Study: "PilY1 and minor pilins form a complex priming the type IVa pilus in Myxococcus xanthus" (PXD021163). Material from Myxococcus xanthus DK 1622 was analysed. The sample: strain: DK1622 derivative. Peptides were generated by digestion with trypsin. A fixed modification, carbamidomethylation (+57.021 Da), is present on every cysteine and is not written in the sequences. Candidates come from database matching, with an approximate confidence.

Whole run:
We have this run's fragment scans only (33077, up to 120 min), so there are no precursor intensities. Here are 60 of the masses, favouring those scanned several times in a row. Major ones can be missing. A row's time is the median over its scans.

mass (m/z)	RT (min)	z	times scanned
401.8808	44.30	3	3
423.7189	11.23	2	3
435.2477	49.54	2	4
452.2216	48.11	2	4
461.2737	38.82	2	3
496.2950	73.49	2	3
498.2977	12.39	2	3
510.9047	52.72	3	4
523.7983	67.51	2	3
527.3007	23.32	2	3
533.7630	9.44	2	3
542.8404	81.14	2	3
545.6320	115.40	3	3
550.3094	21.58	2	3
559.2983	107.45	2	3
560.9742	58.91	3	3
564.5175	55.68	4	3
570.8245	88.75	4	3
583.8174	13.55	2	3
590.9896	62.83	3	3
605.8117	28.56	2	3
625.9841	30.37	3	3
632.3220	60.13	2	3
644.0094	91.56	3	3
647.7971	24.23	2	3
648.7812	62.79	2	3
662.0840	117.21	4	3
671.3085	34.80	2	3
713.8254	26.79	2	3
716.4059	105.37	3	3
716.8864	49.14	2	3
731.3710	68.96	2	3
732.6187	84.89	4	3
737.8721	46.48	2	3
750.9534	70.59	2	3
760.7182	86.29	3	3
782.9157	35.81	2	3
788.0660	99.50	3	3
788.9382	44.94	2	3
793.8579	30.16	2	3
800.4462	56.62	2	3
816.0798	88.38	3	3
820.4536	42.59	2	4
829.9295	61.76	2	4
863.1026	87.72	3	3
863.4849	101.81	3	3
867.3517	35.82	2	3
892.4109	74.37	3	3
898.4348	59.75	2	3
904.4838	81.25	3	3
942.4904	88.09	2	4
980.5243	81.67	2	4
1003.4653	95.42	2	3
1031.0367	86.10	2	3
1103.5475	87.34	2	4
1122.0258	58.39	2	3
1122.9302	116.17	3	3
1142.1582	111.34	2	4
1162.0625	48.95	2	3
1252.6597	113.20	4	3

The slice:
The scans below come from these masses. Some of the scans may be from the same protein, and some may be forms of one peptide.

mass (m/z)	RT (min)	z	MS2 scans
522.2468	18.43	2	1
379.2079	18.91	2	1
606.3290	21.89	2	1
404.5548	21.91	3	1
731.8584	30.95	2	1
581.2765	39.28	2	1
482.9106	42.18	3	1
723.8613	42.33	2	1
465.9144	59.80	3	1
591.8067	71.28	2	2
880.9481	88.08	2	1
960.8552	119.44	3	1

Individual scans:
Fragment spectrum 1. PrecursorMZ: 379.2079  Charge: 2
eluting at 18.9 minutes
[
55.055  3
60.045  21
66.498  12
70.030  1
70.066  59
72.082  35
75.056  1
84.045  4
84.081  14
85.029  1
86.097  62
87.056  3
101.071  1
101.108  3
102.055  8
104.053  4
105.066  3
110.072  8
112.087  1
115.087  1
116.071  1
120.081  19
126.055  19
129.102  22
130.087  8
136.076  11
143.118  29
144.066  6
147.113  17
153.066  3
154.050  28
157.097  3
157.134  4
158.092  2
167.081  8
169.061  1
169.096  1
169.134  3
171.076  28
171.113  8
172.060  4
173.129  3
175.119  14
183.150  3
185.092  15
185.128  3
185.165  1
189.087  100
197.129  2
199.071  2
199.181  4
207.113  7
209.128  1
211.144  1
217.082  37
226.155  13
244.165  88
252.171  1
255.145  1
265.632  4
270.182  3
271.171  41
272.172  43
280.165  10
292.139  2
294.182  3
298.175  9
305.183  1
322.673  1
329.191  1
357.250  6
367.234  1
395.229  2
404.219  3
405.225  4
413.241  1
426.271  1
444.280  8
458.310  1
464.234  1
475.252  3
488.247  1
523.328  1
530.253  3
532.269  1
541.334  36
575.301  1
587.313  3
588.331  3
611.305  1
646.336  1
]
Matched peaks: a1 (60.045); imm P (70.066); imm E-H2O (84.045); imm K-NH3 (84.081); imm L/I (86.097); imm K (101.108); imm E (102.055); y1-H2O (129.102); y1-NH3 (130.087); y1 (147.113); internal PS-CO (157.097); internal PS-H2O (167.081); internal IP-CO (183.150); internal PS (185.092); a2 (189.087); b2-H2O (199.071); internal IP (211.144); b2 (217.082); y2-H2O (226.155); y2 (244.165); y5^2 (271.171); internal PSI-H2O (280.165); internal PSI (298.175); y3 (357.250); internal PSIP (395.229); y4-H2O (426.271); y4 (444.280); y5-H2O (523.328); y5 (541.334); b6 (611.305)
Possible peptides:
1. SEPSIPK (99%)
Source protein: Glutathione S-transferase domain protein (MXAN_0874, Q1DDY8)

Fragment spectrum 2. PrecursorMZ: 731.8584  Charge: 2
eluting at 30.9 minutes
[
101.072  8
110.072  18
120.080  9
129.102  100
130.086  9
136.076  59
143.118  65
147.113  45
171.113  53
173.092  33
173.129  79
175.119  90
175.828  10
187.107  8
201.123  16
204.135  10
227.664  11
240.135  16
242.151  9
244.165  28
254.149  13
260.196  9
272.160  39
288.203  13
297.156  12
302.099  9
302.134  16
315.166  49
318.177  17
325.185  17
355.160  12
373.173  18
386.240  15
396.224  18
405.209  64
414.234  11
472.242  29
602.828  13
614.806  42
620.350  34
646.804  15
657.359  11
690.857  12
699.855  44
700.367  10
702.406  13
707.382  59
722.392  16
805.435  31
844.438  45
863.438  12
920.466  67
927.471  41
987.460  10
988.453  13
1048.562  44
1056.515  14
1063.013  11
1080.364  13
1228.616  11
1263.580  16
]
Matched peaks: imm H (110.072); imm F (120.080); a2 (143.118); b2 (171.113); y1 (175.119); internal GAL (242.151); a3 (244.165); b3-H2O (254.149); b3 (272.160); y2 (288.203); internal TAE (302.134); b4-H2O (325.185); b5 (472.242); y12-CH4SO^2 (614.806); y6 (620.350); y12^2 (646.804); precursor-CH4SO^2 (699.855); y7 (707.382); y8 (844.438); y10-CH4SO (1056.515)
Possible peptides:
1. AVTAEM(ox)HSGFGALR (99%)
Source protein: Glutathione S-transferase domain protein (MXAN_0874, Q1DDY8)

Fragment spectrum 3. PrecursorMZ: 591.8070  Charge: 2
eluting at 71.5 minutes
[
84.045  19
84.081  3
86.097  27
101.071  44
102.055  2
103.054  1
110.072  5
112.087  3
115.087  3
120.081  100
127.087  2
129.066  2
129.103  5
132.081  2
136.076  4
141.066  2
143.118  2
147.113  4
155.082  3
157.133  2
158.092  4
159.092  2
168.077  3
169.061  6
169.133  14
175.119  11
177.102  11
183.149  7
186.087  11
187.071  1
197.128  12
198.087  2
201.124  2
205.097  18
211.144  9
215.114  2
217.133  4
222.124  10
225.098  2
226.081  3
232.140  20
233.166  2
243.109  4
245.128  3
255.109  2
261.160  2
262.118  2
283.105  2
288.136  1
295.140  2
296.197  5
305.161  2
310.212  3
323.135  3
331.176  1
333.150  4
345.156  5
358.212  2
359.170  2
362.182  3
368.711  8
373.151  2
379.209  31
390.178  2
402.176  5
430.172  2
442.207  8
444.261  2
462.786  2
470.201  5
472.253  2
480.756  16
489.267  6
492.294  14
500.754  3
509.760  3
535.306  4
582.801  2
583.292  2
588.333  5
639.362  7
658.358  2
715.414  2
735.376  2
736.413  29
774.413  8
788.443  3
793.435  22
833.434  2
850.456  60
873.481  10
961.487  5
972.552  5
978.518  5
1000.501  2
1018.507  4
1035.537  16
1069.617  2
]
Matched peaks: imm Q-NH3 (84.045); imm L/I (86.097); imm Q (101.071); imm R-NH3 (112.087); imm F (120.081); internal GP-CO (127.087); internal GP (155.082); y1-NH3 (158.092); y1 (175.119); a2 (177.102); internal GQ (186.087); b2 (205.097); y2-NH3 (215.114); internal PF-CO (217.133); y2 (232.140); internal FL-CO (233.166); internal GQG (243.109); internal PF (245.128); internal FL (261.160); a3 (305.161); internal PFL (358.212); internal GGPF (359.170); y3-NH3 (362.182); y6^2 (368.711); b4-NH3 (373.151); y3 (379.209); b4 (390.178); b5-NH3 (430.172); y4 (492.294); y10-NH3^2 (509.760); precursor-H2O^2 (582.801); precursor-NH3^2 (583.292); y5 (639.362); y6 (736.413); y7 (793.435); y8-NH3 (833.434); y8 (850.456); y9-NH3 (961.487); y9 (978.518); y10-NH3 (1018.507); y10 (1035.537)
Possible peptides:
1. FGQGGPFLFGR (99%)
Source protein: Glutathione S-transferase domain protein (MXAN_0874, Q1DDY8)

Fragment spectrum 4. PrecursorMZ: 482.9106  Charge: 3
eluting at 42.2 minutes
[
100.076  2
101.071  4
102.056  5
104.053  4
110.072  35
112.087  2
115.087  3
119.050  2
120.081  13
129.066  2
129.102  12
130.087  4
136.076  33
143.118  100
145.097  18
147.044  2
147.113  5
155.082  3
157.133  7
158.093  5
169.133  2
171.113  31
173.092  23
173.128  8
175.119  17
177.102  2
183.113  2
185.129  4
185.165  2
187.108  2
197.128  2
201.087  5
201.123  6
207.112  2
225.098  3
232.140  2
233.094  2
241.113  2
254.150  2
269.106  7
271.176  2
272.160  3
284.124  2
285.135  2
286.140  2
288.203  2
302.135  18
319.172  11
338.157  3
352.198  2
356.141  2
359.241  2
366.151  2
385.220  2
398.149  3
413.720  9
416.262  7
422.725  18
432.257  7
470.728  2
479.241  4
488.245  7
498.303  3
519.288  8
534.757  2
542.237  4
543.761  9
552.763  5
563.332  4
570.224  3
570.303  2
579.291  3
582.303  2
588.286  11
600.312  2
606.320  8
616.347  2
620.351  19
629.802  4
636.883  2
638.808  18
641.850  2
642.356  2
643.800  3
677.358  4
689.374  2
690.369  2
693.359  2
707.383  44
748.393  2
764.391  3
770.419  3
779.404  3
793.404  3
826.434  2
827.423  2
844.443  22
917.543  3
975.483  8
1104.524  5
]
Compared with scan 2, the neutral mass is about 15.99 Da lighter. The peaks in common include that scan's b2, b3, y1, y2, y6, y7 and y8. Moved by the same mass, divided by the ion's charge: scan 2's y12^2 to 638.808.
Matched peaks: internal GA-CO (101.071); imm E (102.056); imm M (104.053); imm H (110.072); imm R-NH3 (112.087); imm F (120.081); internal GA (129.066); a2 (143.118); internal TA-CO (145.097); internal TA-H2O (155.082); internal AL-CO (157.133); y1-NH3 (158.093); b2 (171.113); internal TA (173.092); internal VT-CO (173.128); y1 (175.119); internal VT-H2O (183.113); internal AL (185.129); internal AE (201.087); internal VT (201.123); internal HS (225.098); internal MH-CO (241.113); b3-H2O (254.150); internal MH (269.106); y2-NH3 (271.176); b3 (272.160); internal TAE-H2O (284.124); y2 (288.203); internal TAE (302.135); internal MHS (356.141); y3 (359.241); internal EMH (398.149); y8-H2O^2 (413.720); y4 (416.262); y8^2 (422.725); y9-H2O^2 (479.241); y9^2 (488.245); y10-H2O^2 (543.761); y10^2 (552.763); y5 (563.332); y11^2 (588.286); y6 (620.351); y12-H2O^2 (629.802); y12^2 (638.808); y7-H2O (689.374); y7 (707.383); y8-H2O (826.434); y8-NH3 (827.423); y8 (844.443); y9 (975.483); y10 (1104.524)
Possible peptides:
1. AVTAEMHSGFGALR (99%)
Source protein: Glutathione S-transferase domain protein (MXAN_0874, Q1DDY8)

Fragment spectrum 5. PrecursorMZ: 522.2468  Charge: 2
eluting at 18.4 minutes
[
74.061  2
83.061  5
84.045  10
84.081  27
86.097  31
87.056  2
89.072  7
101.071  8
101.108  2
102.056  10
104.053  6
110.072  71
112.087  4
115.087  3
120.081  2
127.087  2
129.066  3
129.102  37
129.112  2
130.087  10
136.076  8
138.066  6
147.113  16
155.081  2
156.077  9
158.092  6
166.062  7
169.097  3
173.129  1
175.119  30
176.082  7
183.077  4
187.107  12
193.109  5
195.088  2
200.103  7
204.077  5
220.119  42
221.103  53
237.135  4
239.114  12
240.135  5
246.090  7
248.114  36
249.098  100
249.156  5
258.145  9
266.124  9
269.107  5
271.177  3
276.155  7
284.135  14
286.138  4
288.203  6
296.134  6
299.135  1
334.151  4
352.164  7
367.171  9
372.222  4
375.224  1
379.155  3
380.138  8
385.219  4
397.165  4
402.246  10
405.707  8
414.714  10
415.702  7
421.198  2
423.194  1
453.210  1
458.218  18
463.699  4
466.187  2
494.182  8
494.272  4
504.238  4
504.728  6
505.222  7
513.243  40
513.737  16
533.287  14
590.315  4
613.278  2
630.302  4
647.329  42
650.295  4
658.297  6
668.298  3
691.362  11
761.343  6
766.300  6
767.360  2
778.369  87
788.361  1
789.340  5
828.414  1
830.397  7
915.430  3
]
Matched peaks: imm Q-NH3 (84.045); imm L/I (86.097); imm N (87.056); a1 (101.071); imm M (104.053); imm H (110.072); imm R-NH3 (112.087); y1-NH3 (158.092); y1 (175.119); internal MN (246.090); b2-H2O (248.114); b2-NH3 (249.098); b2 (266.124); internal HM (269.107); y2-NH3 (271.177); y2 (288.203); b3-H2O (379.155); b3-NH3 (380.138); y3-NH3 (385.219); b3 (397.165); y3 (402.246); y7^2 (458.218); b4-NH3 (494.182); precursor-H2O^2 (513.243); precursor-NH3^2 (513.737); y4 (533.287); y5-NH3 (630.302); y5 (647.329); y6-NH3 (761.343); y6 (778.369); y7 (915.430)
Possible peptides:
1. QHMNMNLR (99%)
Source protein: Glutathione S-transferase domain protein (MXAN_0874, Q1DDY8)

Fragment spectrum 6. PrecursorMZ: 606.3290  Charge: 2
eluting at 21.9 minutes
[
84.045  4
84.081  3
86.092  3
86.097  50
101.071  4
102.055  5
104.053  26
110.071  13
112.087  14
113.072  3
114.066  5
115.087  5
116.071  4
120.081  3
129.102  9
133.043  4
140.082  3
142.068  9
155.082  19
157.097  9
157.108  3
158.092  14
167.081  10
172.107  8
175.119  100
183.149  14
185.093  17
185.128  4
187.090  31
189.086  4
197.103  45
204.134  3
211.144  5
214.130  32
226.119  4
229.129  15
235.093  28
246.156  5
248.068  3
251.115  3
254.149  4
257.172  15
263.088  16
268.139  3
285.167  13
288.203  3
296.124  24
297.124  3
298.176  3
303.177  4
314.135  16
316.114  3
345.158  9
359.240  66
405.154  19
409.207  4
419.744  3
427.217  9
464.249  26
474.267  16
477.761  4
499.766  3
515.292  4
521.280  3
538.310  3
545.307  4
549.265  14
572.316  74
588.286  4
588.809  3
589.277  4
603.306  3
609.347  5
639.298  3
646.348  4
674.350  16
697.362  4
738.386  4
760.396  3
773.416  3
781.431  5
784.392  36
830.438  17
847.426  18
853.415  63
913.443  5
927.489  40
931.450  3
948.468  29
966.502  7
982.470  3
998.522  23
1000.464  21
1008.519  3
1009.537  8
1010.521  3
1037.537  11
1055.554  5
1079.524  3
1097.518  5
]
Matched peaks: imm E-H2O (84.045); imm L/I (86.097); imm E (102.055); imm R-NH3 (112.087); internal GV-CO (129.102); internal PG (155.082); internal GV (157.097); y1-H2O (157.108); y1-NH3 (158.092); y1 (175.119); internal IA (185.128); b2-NH3 (197.103); b2 (214.130); internal APG (226.119); y2-NH3 (229.129); y2 (246.156); internal PGV (254.149); a3 (257.172); b3-NH3 (268.139); b3 (285.167); internal AED (316.114); y3 (359.240); y9^2 (464.249); y4 (474.267); y10^2 (499.766); b6-NH3 (521.280); b6 (538.310); y5 (603.306); b7 (609.347); y6 (674.350); b8 (738.386); y7 (773.416); y8 (830.438); b9 (853.415); y9 (927.489); b10 (966.502); y10 (998.522); a11 (1009.537); b11 (1037.537)
Possible peptides:
1. GRAPGVAEDIAR (99%)
Source protein: Glutathione S-transferase domain protein (MXAN_0874, Q1DDY8)
Probably co-isolated: IPSEPDPATQR (2+), giving b2 (211.144); b3 (298.176); y2 (303.177); b4 (427.217); y5 (572.316); b6 (639.298); y7 (784.392); y8 (913.443); y9 (1000.464); y10 (1097.518)

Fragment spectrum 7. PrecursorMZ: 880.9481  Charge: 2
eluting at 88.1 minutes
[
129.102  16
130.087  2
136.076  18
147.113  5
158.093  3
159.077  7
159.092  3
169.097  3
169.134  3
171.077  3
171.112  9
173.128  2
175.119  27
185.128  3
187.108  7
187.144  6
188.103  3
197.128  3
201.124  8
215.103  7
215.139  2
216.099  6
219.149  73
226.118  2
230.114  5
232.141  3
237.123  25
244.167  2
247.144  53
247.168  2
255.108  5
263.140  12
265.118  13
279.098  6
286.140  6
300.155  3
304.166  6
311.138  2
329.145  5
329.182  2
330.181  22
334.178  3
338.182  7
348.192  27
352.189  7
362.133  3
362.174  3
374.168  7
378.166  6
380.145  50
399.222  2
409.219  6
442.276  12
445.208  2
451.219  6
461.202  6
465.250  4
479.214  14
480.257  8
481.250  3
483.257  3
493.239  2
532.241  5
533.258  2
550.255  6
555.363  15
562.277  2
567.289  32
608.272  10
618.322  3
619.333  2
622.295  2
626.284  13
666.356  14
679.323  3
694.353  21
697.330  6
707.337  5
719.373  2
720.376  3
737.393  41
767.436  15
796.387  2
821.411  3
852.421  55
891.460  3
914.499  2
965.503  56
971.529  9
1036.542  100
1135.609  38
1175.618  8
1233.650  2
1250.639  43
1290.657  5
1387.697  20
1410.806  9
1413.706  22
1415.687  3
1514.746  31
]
Matched peaks: imm Y (136.076); y1-NH3 (158.093); internal SA (159.077); internal VS-H2O (169.097); internal VA (171.112); internal VT-CO (173.128); y1 (175.119); internal AL (185.128); internal VS (187.108); internal VT (201.124); internal DV (215.103); a2 (219.149); internal SAA (230.114); internal TY-CO (237.123); b2 (247.144); internal TY (265.118); internal YD (279.098); internal DVA (286.140); internal ALD (300.155); internal AVSA (329.182); b3-H2O (330.181); y2 (338.182); b3 (348.192); internal TYD-H2O (362.133); internal YDV (378.166); internal TYD (380.145); internal DVAL (399.222); y3 (409.219); internal VTYD (479.214); y4 (480.257); y9^2 (483.257); y5 (567.289); b5-H2O (608.272); b5 (626.284); y6 (666.356); b6-H2O (707.337); y7 (737.393); b7 (796.387); y8 (852.421); b8-H2O (891.460); y9 (965.503); y10 (1036.542); y11 (1135.609); y12 (1250.639); y13 (1413.706); y14 (1514.746)
Possible peptides:
1. FVTYDVALDAVSAAYR (99%)
Source protein: Glutathione S-transferase domain protein (MXAN_0874, Q1DDY8)

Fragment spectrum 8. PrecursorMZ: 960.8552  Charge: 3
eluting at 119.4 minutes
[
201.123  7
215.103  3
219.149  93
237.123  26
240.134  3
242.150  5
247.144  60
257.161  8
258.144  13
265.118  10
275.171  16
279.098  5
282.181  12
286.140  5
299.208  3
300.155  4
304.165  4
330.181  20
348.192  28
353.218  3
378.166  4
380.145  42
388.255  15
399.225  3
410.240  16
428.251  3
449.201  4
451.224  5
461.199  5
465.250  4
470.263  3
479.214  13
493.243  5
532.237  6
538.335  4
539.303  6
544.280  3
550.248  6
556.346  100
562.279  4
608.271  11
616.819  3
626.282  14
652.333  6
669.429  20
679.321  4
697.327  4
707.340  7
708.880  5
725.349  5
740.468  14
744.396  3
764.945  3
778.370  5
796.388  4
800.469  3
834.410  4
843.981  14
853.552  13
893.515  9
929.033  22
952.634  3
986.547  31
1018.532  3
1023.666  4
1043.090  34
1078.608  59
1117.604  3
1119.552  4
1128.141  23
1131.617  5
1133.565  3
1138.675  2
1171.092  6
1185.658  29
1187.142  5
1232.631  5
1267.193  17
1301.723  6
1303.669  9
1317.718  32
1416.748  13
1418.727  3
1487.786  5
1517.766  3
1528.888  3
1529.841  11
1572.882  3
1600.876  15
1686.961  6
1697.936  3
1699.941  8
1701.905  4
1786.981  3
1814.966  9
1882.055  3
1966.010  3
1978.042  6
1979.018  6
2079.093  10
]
Against scan 7, this peptide measures about 1119.66 Da heavier. Shared peaks include scan 7's b2, b3, b5 and b7. Shifted by that mass, divided by the ion's charge: scan 7's y3 to 1528.888 (y14 here), y5 to 1686.961 (y16 here), y9^2 to 1043.090 (y20^2 here).
Matched peaks: internal VT (201.123); internal DV (215.103); a2 (219.149); internal TY-CO (237.123); internal LQ (242.150); b2 (247.144); y2-H2O (257.161); y2-NH3 (258.144); internal TY (265.118); y2 (275.171); internal YD (279.098); internal ALP (282.181); internal DVA (286.140); internal ALD (300.155); b3-H2O (330.181); b3 (348.192); internal ALPA (353.218); internal YDV (378.166); internal TYD (380.145); y3 (388.255); internal DVAL (399.225); internal PALQ (410.240); internal YDVA (449.201); internal VTYD (479.214); b4-H2O (493.243); y5 (556.346); b5-H2O (608.271); b5 (626.282); y6 (669.429); b6-H2O (707.340); b6 (725.349); y7 (740.468); y14^2 (764.945); b7-H2O (778.370); b7 (796.388); y15^2 (800.469); y16^2 (843.981); y8 (853.552); y17^2 (893.515); y18^2 (929.033); y19^2 (986.547); y10 (1023.666); y20^2 (1043.090); y21^2 (1078.608); y22^2 (1128.141); y11 (1138.675); y23^2 (1185.658); y24^2 (1267.193); y25^2 (1317.718); y14 (1528.888); y16 (1686.961)
Possible peptides:
1. FVTYDVALDAVSAAYRDAVLALPALQK (99%)
Source protein: Glutathione S-transferase domain protein (MXAN_0874, Q1DDY8)

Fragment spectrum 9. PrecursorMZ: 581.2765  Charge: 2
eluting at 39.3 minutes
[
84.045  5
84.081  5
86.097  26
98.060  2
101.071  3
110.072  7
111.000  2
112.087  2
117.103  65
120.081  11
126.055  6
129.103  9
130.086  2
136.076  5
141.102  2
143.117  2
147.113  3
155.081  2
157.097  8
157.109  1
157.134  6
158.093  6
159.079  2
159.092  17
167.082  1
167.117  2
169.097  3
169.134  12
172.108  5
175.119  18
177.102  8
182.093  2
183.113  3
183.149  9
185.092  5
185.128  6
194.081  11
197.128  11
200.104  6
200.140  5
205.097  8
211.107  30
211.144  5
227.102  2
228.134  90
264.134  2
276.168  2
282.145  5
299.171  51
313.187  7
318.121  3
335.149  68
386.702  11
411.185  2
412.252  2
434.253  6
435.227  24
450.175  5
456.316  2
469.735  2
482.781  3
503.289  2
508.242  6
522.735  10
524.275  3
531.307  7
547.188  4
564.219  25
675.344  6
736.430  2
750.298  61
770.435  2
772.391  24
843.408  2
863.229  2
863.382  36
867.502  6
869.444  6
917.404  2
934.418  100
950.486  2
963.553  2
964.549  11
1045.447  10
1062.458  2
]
Matched peaks: imm Q-NH3 (84.045); imm L/I (86.097); imm Q (101.071); imm R-NH3 (112.087); y1-H2O (157.109); internal AL-CO (157.134); y1-NH3 (158.093); imm W (159.092); internal QA-CO (172.108); y1 (175.119); internal AL (185.128); internal QA (200.104); a2 (200.140); b2-NH3 (211.107); b2 (228.134); b3-NH3 (282.145); b3 (299.171); internal QAL (313.187); y2-NH3 (318.121); y2 (335.149); b4 (412.252); y3 (450.175); y8-H2O^2 (522.735); y4-NH3 (547.188); y4 (564.219); y5 (750.298); y6 (863.382); y7 (934.418); y8-NH3 (1045.447)
Possible peptides:
1. VQALWNDCR (99%)
Source protein: Glutathione S-transferase domain protein (MXAN_0874, Q1DDY8)

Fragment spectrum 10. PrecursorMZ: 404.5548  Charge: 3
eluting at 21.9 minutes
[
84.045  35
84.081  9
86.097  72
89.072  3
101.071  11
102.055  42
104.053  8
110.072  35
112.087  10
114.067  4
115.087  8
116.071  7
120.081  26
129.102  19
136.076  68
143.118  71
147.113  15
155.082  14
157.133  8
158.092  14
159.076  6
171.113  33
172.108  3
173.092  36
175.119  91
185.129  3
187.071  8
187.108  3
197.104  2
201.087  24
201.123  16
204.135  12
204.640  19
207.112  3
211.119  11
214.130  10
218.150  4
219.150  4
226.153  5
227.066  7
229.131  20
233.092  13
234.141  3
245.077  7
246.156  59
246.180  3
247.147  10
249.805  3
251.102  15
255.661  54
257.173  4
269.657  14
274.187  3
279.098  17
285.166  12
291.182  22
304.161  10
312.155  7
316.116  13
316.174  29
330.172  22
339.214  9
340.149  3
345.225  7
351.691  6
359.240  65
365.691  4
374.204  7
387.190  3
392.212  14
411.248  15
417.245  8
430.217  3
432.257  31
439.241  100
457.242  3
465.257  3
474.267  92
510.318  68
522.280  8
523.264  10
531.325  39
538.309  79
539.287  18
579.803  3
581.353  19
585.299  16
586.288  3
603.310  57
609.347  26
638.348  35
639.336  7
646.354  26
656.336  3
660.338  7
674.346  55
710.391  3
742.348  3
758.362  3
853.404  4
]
The same neutral mass as scan 6, at another charge and at about the same time. The peaks in common include that scan's b6, b7, y1, y2, y3, y4, y5 and y6.
Matched peaks: imm E-H2O (84.045); imm L/I (86.097); imm E (102.055); imm R-NH3 (112.087); internal VA-CO (143.118); internal PG (155.082); internal IA-CO (157.133); y1-NH3 (158.092); internal VA (171.113); internal AE-CO (173.092); y1 (175.119); internal IA (185.129); b2-NH3 (197.104); internal AE (201.087); b5-H2O^2 (211.119); b2 (214.130); internal ED-H2O (227.066); y2-NH3 (229.131); internal ED (245.077); y2 (246.156); a3 (257.173); b6^2 (269.657); b3 (285.166); internal AED (316.116); y3 (359.240); a5 (411.248); b5 (439.241); y4-NH3 (457.242); y4 (474.267); b6 (538.309); a7 (581.353); y5-H2O (585.299); y5-NH3 (586.288); y5 (603.310); b7 (609.347); y6-H2O (656.336); y6 (674.346)
Possible peptides:
1. GRAPGVAEDIAR (99%)
Source protein: Glutathione S-transferase domain protein (MXAN_0874, Q1DDY8)

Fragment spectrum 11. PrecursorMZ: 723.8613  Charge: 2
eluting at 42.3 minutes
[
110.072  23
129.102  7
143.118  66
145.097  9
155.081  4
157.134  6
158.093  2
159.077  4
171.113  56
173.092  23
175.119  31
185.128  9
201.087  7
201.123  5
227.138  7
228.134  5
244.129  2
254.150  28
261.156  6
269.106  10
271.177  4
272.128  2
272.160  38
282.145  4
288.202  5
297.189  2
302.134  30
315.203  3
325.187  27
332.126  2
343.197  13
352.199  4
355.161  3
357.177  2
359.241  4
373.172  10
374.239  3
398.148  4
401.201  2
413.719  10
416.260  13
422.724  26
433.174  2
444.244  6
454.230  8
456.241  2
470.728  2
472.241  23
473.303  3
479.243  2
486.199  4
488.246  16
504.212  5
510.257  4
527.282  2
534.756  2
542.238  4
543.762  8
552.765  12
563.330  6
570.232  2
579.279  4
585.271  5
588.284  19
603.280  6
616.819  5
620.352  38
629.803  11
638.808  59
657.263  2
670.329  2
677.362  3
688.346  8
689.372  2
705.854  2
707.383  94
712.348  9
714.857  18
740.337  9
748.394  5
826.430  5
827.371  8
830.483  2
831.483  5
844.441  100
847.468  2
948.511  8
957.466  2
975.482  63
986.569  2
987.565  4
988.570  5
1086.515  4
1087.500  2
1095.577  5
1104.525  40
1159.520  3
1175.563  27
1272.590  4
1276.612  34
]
Same neutral mass as scan 4, in a different charge state and at about the same time. The peaks in common include that scan's y8, y8^2, y9, y9^2, y10, y10^2, y11^2 and y12^2.
Matched peaks: imm H (110.072); a2 (143.118); internal TA-CO (145.097); internal TA-H2O (155.081); internal AL-CO (157.134); y1-NH3 (158.093); b2 (171.113); internal TA (173.092); y1 (175.119); internal AL (185.128); internal AE (201.087); internal VT (201.123); b3-H2O (254.150); internal MH (269.106); y2-NH3 (271.177); b3 (272.160); y2 (288.202); internal TAE (302.134); a4 (315.203); b4-H2O (325.187); internal AEM (332.126); b4 (343.197); y3 (359.241); internal EMH (398.148); internal VTAE (401.201); y8-H2O^2 (413.719); y4 (416.260); y8^2 (422.724); internal TAEM (433.174); a5 (444.244); b5-H2O (454.230); b5 (472.241); y9-H2O^2 (479.243); y9^2 (488.246); y10-H2O^2 (543.762); y10^2 (552.765); y5 (563.330); y11-H2O^2 (579.279); b6-H2O (585.271); y11^2 (588.284); b6 (603.280); y6 (620.352); y12-H2O^2 (629.803); y12^2 (638.808); y13^2 (688.346); y7-H2O (689.372); y7 (707.383); a7 (712.348); precursor-H2O^2 (714.857); b7 (740.337); y8-H2O (826.430); b8 (827.371); y8 (844.441); y9-H2O (957.466); y9 (975.482); y10-H2O (1086.515); y10-NH3 (1087.500); y10 (1104.525); b12 (1159.520); y11 (1175.563); y12 (1276.612)
Possible peptides:
1. AVTAEMHSGFGALR (99%)
Source protein: Glutathione S-transferase domain protein (MXAN_0874, Q1DDY8)

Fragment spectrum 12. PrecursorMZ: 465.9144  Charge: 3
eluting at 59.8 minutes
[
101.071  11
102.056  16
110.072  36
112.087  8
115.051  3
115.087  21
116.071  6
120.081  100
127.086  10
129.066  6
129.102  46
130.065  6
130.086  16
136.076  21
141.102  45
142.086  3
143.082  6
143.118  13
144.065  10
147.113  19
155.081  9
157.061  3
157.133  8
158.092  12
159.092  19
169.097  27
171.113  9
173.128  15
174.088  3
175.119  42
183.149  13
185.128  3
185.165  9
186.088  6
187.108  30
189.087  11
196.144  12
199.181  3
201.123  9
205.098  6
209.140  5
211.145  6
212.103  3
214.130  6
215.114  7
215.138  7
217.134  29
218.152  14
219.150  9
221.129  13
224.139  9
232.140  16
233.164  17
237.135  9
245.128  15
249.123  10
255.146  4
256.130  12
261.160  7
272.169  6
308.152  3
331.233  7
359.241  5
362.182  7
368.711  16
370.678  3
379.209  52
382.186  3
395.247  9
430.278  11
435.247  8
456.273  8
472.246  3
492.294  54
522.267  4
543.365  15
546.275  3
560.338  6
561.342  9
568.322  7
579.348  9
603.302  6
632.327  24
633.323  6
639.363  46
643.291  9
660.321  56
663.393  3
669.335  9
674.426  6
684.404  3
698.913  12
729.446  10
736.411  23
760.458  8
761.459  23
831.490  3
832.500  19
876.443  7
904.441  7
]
Against scan 3, this peptide measures about 213.12 Da heavier. Recurring here: scan 3's y1, y2, y3, y4, y5, y6 and y6^2. Moved by the same mass: that scan's b4 to 603.302 (b6 here).
Matched peaks: imm Q (101.071); imm R-NH3 (112.087); imm F (120.081); y1-NH3 (158.092); y1 (175.119); internal GGP (212.103); b2 (214.130); y2-NH3 (215.114); y2 (232.140); y3-NH3 (362.182); y6^2 (368.711); b8-NH3^2 (370.678); y3 (379.209); y4 (492.294); b5 (546.275); b6 (603.302); a7 (632.327); y5 (639.363); b7-NH3 (643.291); b7 (660.321); y6 (736.411); a9 (876.443); b9 (904.441)
Possible peptides:
1. GRFGQGGPFLFGR (99%)
Source protein: Glutathione S-transferase domain protein (MXAN_0874, Q1DDY8)

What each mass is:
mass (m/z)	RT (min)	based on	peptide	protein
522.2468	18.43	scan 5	QHMNMNLR	Glutathione S-transferase domain protein (Q1DDY8)
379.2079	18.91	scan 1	SEPSIPK	Glutathione S-transferase domain protein (Q1DDY8)
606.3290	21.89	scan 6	GRAPGVAEDIAR	Glutathione S-transferase domain protein (Q1DDY8)
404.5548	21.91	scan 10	GRAPGVAEDIAR	Glutathione S-transferase domain protein (Q1DDY8)
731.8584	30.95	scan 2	AVTAEM(ox)HSGFGALR	Glutathione S-transferase domain protein (Q1DDY8)
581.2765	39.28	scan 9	VQALWNDCR	Glutathione S-transferase domain protein (Q1DDY8)
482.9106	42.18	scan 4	AVTAEMHSGFGALR	Glutathione S-transferase domain protein (Q1DDY8)
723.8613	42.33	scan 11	AVTAEMHSGFGALR	Glutathione S-transferase domain protein (Q1DDY8)
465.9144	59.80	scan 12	GRFGQGGPFLFGR	Glutathione S-transferase domain protein (Q1DDY8)
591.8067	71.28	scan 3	FGQGGPFLFGR	Glutathione S-transferase domain protein (Q1DDY8)
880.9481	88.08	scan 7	FVTYDVALDAVSAAYR	Glutathione S-transferase domain protein (Q1DDY8)
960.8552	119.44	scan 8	FVTYDVALDAVSAAYRDAVLALPALQK	Glutathione S-transferase domain protein (Q1DDY8)

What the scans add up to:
- Scans 1, 2, 3, 4, 5, 6, 7, 8, 9, 10, 11 and 12: 9 peptides of Glutathione S-transferase domain protein (MXAN_0874, Q1DDY8). These scans cover residues 98-119, 126-159, 174-200 and 207-213 of its 215 residues.